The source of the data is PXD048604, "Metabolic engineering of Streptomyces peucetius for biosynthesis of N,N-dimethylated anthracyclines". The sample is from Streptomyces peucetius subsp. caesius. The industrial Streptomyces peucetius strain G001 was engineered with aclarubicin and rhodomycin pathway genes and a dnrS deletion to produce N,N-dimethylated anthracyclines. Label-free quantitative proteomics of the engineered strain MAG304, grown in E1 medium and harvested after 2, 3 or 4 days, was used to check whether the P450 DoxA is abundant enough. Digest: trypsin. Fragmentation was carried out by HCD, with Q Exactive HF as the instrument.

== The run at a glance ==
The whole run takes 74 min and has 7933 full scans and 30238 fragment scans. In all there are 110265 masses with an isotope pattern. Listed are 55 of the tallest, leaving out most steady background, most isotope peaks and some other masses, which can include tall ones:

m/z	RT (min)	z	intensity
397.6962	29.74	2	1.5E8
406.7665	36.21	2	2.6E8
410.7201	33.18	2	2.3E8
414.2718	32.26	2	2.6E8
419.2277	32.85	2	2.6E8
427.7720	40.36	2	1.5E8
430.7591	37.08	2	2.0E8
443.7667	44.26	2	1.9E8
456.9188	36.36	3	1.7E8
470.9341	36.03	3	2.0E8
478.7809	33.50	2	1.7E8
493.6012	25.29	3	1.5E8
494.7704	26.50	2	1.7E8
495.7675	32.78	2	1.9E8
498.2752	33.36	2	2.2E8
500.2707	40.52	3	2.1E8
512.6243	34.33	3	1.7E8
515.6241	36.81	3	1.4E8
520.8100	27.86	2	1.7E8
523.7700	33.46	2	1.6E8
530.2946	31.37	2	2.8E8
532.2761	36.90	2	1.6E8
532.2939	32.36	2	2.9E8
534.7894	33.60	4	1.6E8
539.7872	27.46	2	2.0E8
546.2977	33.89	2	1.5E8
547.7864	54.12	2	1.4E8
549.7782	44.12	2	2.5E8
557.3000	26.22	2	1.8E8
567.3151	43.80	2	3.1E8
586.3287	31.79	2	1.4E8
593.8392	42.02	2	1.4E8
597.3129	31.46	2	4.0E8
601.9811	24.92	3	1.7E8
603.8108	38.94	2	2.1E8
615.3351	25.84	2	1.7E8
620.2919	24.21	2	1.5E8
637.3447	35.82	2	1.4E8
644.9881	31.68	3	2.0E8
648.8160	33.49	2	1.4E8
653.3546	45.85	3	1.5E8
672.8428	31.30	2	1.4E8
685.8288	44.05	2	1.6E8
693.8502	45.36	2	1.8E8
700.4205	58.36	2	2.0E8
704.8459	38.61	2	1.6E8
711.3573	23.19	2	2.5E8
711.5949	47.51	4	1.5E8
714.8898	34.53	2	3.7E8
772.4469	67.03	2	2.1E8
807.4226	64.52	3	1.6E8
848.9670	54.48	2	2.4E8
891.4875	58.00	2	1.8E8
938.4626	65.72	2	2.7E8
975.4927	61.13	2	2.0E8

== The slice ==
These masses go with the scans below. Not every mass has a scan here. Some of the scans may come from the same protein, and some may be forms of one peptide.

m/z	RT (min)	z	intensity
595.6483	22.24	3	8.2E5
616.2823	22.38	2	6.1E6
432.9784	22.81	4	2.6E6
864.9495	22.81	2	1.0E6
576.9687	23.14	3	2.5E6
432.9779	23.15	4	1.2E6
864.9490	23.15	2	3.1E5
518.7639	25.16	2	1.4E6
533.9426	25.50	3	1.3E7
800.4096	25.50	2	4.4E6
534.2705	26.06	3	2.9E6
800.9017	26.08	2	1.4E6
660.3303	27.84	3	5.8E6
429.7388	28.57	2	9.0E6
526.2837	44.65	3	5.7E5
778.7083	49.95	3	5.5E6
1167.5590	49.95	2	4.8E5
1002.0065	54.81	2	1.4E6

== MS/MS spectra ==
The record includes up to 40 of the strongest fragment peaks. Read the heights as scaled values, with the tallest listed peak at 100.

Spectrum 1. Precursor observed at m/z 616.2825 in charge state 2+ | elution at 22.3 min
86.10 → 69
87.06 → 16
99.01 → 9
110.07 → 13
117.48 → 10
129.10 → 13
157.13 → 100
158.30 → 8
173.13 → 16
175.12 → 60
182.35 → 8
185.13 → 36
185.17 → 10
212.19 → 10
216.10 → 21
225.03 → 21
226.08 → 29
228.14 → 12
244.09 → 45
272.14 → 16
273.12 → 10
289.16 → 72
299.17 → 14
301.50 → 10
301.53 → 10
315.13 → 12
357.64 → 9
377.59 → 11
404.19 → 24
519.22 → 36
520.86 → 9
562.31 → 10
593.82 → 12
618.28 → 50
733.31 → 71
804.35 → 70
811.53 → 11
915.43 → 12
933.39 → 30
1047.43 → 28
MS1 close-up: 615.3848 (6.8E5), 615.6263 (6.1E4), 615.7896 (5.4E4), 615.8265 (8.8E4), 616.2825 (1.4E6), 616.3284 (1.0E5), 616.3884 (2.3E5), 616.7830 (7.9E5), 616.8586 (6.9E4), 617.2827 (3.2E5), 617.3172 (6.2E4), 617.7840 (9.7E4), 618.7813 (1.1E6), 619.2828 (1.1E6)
Annotated peaks:
175.12 → y1 +R
289.16 → y2 +N
404.19 → y3 +N[Deamidated]
519.22 → y4 +D
618.28 → y5 +V
733.31 → y6 +D
804.35 → y7 +A
933.39 → y8 +E
1047.43 → y9 +N
185.13 → b2 +AL
299.17 → b3 +N
272.14 → y2-NH3
157.13 → a2
216.10 → internal NE-CO
226.08 → internal NE-H2O
228.14 → internal LN
244.09 → internal NE
315.13 → internal NEA
86.10 → L/I immonium
87.06 → N immonium
Match: ALNEADVDN[Deamidated]NR - strong, 95%
Protein: Small ribosomal subunit protein uS9 (rpsI, A0ABY6IA84)

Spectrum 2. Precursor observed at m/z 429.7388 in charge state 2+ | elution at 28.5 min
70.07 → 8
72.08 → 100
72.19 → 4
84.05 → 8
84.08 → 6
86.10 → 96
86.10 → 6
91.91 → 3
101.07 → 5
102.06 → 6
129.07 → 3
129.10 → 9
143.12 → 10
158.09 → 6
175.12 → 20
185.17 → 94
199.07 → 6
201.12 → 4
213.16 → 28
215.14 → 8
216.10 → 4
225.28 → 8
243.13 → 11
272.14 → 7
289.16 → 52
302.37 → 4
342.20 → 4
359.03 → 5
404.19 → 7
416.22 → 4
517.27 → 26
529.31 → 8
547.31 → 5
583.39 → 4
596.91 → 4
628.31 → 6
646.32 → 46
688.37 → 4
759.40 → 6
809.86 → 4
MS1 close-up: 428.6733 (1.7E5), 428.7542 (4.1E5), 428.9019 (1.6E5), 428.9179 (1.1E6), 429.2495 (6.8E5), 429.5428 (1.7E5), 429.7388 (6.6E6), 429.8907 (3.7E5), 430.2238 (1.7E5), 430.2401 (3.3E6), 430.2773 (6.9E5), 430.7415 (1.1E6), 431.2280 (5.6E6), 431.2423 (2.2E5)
Annotated peaks:
175.12 → y1 +R
289.16 → y2 +N
404.19 → y3 +D
517.27 → y4 +L
646.32 → y5 +E
759.40 → y6 +L
213.16 → b2 +VL
342.20 → b3 +E
158.09 → y1-NH3
272.14 → y2-NH3
628.31 → y5-H2O
185.17 → a2
215.14 → internal LE-CO
243.13 → internal LE
72.08 → V immonium
84.05 → E-H2O immonium
86.10 → L/I immonium
102.06 → E immonium
Match: VLELDNR - very strong, 99%
Protein: Small ribosomal subunit protein uS9 (rpsI, A0ABY6IA84)

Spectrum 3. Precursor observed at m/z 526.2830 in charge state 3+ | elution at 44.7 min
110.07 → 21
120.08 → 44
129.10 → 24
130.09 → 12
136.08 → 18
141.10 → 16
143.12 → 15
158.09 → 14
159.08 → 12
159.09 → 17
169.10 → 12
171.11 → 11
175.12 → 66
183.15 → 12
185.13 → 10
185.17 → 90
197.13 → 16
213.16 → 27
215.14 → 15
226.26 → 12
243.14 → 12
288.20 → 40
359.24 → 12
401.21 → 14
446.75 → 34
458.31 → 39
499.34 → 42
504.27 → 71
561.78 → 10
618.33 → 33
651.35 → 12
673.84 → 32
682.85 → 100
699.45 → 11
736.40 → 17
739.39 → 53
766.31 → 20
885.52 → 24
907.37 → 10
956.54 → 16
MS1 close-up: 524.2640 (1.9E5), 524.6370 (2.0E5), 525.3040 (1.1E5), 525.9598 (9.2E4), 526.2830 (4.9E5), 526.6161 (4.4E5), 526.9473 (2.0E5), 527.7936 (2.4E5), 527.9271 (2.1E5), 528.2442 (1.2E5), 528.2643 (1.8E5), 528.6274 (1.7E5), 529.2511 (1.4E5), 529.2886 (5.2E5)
Annotated peaks:
175.12 → y1 +R
359.24 → y3 +IA
458.31 → y4 +V
736.40 → y6 +YD
446.75 → y7++ +R
504.27 → y8++ +N[Deamidated]
561.78 → y9++ +D
618.33 → y10++ +L
682.85 → y11++ +E
739.39 → y12++ +L
213.16 → b2 +VL
158.09 → y1-NH3
673.84 → y11-H2O++
185.17 → a2
185.13 → internal IA
215.14 → internal LE-CO
243.14 → internal LE
136.08 → Y immonium
Match: VLELDN[Deamidated]RYDVIAR - very strong, 99%
Protein: Small ribosomal subunit protein uS9 (rpsI, A0ABY6IA84)

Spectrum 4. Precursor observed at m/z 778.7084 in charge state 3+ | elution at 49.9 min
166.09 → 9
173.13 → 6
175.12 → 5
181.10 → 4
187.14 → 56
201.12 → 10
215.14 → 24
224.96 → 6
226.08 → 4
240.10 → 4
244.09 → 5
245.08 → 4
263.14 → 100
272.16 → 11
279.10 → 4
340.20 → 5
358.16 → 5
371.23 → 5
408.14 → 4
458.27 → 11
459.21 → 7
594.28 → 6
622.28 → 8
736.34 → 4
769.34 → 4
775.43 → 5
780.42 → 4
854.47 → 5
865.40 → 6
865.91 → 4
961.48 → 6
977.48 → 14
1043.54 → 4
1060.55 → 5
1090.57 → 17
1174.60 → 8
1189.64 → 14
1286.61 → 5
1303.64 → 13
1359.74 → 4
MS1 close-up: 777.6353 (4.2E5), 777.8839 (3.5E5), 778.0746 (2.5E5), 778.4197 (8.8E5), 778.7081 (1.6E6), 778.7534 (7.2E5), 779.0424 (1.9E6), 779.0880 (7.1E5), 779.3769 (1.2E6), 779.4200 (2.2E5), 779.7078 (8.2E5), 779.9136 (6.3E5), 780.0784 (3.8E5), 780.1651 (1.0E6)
Annotated peaks:
166.09 → y1 +F
263.14 → y2 +P
215.14 → b2 +TL
459.21 → b4 +ED
622.28 → b5 +Y
769.34 → b6 +F
187.14 → a2
594.28 → a5
226.08 → internal NE-H2O
244.09 → internal NE
245.08 → internal ED
279.10 → internal DY
340.20 → internal PNK
358.16 → internal LED
408.14 → internal EDY
Match: TLEDYFPNKVHQQEVNEPF - strong, 90%
Protein: Small ribosomal subunit protein uS9 (rpsI, A0ABY6IA84)

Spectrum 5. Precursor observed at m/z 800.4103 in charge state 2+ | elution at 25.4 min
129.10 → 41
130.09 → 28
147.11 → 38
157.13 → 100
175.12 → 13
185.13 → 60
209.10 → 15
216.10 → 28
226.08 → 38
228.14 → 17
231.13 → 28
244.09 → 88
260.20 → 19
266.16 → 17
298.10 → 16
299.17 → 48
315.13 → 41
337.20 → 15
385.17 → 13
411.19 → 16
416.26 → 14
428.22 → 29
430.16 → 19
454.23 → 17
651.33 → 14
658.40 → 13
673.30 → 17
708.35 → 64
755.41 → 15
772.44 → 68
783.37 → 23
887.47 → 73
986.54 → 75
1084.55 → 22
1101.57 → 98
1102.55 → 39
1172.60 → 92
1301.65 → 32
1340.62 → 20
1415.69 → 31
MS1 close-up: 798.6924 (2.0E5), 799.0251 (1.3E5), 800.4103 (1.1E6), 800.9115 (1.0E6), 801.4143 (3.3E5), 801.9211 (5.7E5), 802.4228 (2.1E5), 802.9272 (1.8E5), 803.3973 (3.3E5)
Compared with scan 1, the neutral mass is about 368.26 Da heavier. Recurring here: scan 1's b2 and b3. Moved by the same mass: that scan's y3 to 772.44 (y7 here), y4 to 887.47 (y8 here), y5 to 986.54 (y9 here), y6 to 1101.57 (y10 here), y7 to 1172.60 (y11 here).
Annotated peaks:
147.11 → y1 +K
260.20 → y2 +L
658.40 → y6
772.44 → y7 +N
887.47 → y8 +D
986.54 → y9 +V
1101.57 → y10 +D
1172.60 → y11 +A
1301.65 → y12 +E
651.33 → y12++
1415.69 → y13 +N
708.35 → y13++
185.13 → b2 +AL
299.17 → b3 +N
428.22 → b4 +E
1340.62 → b13
129.10 → y1-H2O
130.09 → y1-NH3
755.41 → y7-NH3
1084.55 → y10-NH3
411.19 → b4-NH3
157.13 → a2
216.10 → internal NE-CO
226.08 → internal NE-H2O
228.14 → internal LN
244.09 → internal NE
315.13 → internal NEA
430.16 → internal NEAD
Match: ALNEADVDNNRGALK - very strong, 99%
Protein: Small ribosomal subunit protein uS9 (rpsI, A0ABY6IA84)

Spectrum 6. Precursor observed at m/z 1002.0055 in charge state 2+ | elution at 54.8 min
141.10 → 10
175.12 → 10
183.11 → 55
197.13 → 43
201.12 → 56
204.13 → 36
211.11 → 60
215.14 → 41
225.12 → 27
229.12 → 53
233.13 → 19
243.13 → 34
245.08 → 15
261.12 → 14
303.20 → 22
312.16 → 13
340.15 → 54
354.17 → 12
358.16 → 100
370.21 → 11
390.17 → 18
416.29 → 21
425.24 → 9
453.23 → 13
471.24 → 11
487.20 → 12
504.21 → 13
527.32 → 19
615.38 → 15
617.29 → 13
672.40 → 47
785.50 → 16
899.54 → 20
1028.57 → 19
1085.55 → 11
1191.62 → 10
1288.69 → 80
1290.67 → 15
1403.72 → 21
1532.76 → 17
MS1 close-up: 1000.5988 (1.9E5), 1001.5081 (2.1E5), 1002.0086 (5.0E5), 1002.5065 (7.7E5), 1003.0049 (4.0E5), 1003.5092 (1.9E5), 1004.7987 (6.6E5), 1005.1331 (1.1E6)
Annotated peaks: none made
Match: no confident match

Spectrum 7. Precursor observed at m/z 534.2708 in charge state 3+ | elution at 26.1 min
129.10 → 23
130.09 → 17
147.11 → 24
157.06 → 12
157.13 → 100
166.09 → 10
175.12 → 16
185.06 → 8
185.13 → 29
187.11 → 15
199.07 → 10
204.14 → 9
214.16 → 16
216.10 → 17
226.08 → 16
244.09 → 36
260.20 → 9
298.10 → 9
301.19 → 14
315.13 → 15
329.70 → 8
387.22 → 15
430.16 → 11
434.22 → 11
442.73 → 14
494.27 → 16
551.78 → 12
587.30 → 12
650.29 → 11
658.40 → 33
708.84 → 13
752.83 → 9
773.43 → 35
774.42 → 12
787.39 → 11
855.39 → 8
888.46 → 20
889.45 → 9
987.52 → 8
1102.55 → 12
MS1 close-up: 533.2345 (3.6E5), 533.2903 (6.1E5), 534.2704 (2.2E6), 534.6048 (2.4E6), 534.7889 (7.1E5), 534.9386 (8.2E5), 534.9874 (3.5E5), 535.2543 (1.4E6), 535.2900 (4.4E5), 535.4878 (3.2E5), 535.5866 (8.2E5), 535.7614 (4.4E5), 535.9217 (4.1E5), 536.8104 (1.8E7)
Relative to scan 5, the neutral mass is about 0.98 Da heavier. Shared peaks include that scan's b2, y1, y2 and y6. Moved by the same mass, divided by the ion's charge: that scan's y7 to 773.43, y9 to 987.52, y10 to 1102.55, y13++ to 708.84.
Annotated peaks:
147.11 → y1 +K
260.20 → y2 +L
658.40 → y6
329.70 → y6++
773.43 → y7 +N[Deamidated]
387.22 → y7++
987.52 → y9 +VD
494.27 → y9++
1102.55 → y10 +D
551.78 → y10++
587.30 → y11++ +A
708.84 → y13++ +NE
185.13 → b2 +AL
129.10 → y1-H2O
130.09 → y1-NH3
157.13 → a2
216.10 → internal NE-CO
226.08 → internal NE-H2O
244.09 → internal NE
315.13 → internal NEA
430.16 → internal NEAD
Match: ALNEADVDN[Deamidated]NRGALK - very strong, 99%
Protein: Small ribosomal subunit protein uS9 (rpsI, A0ABY6IA84)

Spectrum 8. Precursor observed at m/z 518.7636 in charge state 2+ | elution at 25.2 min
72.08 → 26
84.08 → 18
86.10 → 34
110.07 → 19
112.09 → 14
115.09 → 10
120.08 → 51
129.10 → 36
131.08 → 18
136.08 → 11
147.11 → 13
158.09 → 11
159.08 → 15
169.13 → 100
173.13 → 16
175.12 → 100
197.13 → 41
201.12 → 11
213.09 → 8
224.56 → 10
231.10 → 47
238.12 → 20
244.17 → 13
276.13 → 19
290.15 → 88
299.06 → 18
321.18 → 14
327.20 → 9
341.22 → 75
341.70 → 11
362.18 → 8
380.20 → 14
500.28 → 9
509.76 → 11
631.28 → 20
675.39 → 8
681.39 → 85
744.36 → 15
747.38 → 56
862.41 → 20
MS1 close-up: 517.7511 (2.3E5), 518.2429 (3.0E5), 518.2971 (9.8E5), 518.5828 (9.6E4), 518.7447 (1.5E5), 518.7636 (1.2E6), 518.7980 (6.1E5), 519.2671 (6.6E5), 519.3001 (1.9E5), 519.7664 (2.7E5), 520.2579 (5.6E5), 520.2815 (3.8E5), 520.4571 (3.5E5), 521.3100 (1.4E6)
Annotated peaks:
175.12 → y1 +R
290.15 → y2 +D
276.13 → b3 +AGF
747.38 → b7
862.41 → b8 +D
158.09 → y1-NH3
631.28 → y5-NH3
744.36 → y6-NH3
509.76 → prec-H2O++
86.10 → L/I immonium
112.09 → R-NH3 immonium
120.08 → F immonium
Match: AGFLSRDDR - strong, 90%
Protein: Small ribosomal subunit protein uS9 (rpsI, A0ABY6IA84)

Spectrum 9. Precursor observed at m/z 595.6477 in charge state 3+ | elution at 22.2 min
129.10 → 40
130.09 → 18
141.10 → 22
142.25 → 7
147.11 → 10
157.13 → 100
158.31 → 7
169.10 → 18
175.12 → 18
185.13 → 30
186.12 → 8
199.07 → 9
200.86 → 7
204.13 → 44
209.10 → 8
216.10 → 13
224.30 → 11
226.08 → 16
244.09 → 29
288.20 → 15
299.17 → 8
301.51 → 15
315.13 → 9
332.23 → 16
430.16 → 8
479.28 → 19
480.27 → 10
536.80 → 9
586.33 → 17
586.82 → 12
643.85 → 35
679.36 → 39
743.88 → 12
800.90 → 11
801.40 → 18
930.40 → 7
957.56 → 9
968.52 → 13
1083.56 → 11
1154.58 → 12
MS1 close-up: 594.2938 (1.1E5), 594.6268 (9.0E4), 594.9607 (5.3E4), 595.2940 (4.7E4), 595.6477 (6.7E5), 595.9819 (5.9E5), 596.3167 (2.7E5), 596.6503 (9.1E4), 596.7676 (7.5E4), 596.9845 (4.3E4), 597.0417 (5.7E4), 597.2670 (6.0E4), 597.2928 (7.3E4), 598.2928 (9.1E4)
Relative to scan 5, the neutral mass is about 185.12 Da heavier. The peaks in common include scan 5's b2, b3 and y1. Shifted by that mass, divided by the ion's charge: scan 5's y7 to 957.56 (y8 here), y12++ to 743.88 (y13++ here), y13++ to 800.90 (y14++ here).
Annotated peaks:
147.11 → y1 +K
332.23 → y2 +K[Carbamidomethyl]
957.56 → y8
479.28 → y8++
536.80 → y9++ +D
586.33 → y10++ +V
643.85 → y11++ +D
679.36 → y12++ +A
743.88 → y13++ +E
800.90 → y14++ +N
185.13 → b2 +AL
299.17 → b3 +N
129.10 → y1-H2O
130.09 → y1-NH3
157.13 → a2
216.10 → internal NE-CO
226.08 → internal NE-H2O
244.09 → internal NE
315.13 → internal NEA
430.16 → internal NEAD
801.40 → y14++ 13C
Match: ALNEADVDNNRGALK[Carbamidomethyl]K - moderate, 75%
Protein: Small ribosomal subunit protein uS9 (rpsI, A0ABY6IA84), if the peptide is right

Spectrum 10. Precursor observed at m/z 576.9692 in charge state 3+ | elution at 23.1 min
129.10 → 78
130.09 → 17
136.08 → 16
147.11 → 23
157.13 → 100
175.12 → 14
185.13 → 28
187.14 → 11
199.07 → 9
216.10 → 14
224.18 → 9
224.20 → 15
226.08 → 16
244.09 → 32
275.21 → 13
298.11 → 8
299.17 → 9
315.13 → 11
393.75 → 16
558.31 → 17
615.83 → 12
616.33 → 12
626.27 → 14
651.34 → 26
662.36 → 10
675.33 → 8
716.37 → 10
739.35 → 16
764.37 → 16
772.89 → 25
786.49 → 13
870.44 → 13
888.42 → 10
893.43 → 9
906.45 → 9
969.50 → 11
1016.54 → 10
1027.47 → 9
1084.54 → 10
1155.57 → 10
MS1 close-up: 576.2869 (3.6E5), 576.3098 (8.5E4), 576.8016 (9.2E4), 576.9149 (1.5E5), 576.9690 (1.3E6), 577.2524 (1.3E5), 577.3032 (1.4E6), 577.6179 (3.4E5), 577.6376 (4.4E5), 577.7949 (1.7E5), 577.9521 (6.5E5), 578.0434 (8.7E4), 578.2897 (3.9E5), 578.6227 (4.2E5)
Against scan 7, this peptide measures about 128.10 Da heavier. Recurring here: scan 7's b2 and y1. Shifted by that mass, divided by the ion's charge: scan 7's y6 to 786.49 (y7 here), y6++ to 393.75 (y7++ here), y9++ to 558.31 (y10++ here), y10++ to 615.83 (y11++ here), y11++ to 651.34 (y12++ here).
Annotated peaks:
147.11 → y1 +K
275.21 → y2 +K
786.49 → y7
393.75 → y7++
1016.54 → y9 +DN[Deamidated]
558.31 → y10++ +V
615.83 → y11++ +D
651.34 → y12++ +A
772.89 → y14++ +NE
185.13 → b2 +AL
299.17 → b3 +N
129.10 → y1-H2O
130.09 → y1-NH3
764.37 → y14-NH3++
157.13 → a2
216.10 → internal NE-CO
226.08 → internal NE-H2O
244.09 → internal NE
315.13 → internal NEA
616.33 → y11++ 13C
Match: ALNEADVDN[Deamidated]NRGALKK - very strong, 98%
Protein: Small ribosomal subunit protein uS9 (rpsI, A0ABY6IA84)

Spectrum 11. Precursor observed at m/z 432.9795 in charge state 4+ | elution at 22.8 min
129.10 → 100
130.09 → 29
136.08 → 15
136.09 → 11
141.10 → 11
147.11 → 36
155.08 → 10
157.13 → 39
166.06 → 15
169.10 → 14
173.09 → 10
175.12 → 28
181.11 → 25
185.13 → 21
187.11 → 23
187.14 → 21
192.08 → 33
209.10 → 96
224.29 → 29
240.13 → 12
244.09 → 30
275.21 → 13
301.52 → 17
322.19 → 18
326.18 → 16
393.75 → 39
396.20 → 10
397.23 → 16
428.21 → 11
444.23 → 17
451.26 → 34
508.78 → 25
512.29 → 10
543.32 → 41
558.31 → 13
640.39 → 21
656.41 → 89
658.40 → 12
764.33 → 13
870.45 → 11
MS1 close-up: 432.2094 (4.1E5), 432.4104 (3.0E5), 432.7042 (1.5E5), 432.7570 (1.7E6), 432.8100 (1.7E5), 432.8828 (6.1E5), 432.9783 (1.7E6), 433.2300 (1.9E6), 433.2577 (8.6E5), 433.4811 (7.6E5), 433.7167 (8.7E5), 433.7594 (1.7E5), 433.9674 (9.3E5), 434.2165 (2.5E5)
Same neutral mass as scan 10, at another charge and at about the same time. Recurring here: scan 10's b2, y1, y2, y7++ and y10++.
Annotated peaks:
147.11 → y1 +K
275.21 → y2 +K
393.75 → y7++
451.26 → y8++ +N[Deamidated]
508.78 → y9++ +D
558.31 → y10++ +V
185.13 → b2 +AL
428.21 → b4 +NE
129.10 → y1-H2O
130.09 → y1-NH3
157.13 → a2
Match: ALNEADVDN[Deamidated]NRGALKK - strong, 95%
Protein: Small ribosomal subunit protein uS9 (rpsI, A0ABY6IA84)

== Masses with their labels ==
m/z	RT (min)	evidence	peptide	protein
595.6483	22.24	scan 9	ALNEADVDNNRGALK[Carbamidomethyl]K (uncertain)	rpsI, if the peptide is right
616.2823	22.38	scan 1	ALNEADVDN[Deamidated]NR	rpsI
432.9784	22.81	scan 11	ALNEADVDN[Deamidated]NRGALKK	rpsI
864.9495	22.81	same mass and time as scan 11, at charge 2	ALNEADVDN[Deamidated]NRGALKK	rpsI
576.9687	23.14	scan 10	ALNEADVDN[Deamidated]NRGALKK	rpsI
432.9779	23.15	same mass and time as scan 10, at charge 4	ALNEADVDN[Deamidated]NRGALKK	rpsI
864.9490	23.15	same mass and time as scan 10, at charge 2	ALNEADVDN[Deamidated]NRGALKK	rpsI
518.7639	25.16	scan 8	AGFLSRDDR	rpsI
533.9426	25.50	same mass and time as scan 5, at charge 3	ALNEADVDNNRGALK	rpsI
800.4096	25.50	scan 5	ALNEADVDNNRGALK	rpsI
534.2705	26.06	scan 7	ALNEADVDN[Deamidated]NRGALK	rpsI
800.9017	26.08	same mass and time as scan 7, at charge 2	ALNEADVDN[Deamidated]NRGALK	rpsI
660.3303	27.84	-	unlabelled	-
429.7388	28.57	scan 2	VLELDNR	rpsI
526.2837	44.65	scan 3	VLELDN[Deamidated]RYDVIAR	rpsI
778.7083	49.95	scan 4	TLEDYFPNKVHQQEVNEPF	rpsI
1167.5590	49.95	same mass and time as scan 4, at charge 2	TLEDYFPNKVHQQEVNEPF	rpsI
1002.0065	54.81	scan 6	unlabelled	-

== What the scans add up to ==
- Scans 1, 2, 3, 4, 5, 7, 8, 10 and 11: 7 peptides of Small ribosomal subunit protein uS9 (rpsI, A0ABY6IA84). These scans cover residues 73-91, 93-105 and 125-149 of its 170 residues. Scan 9 may belong here too.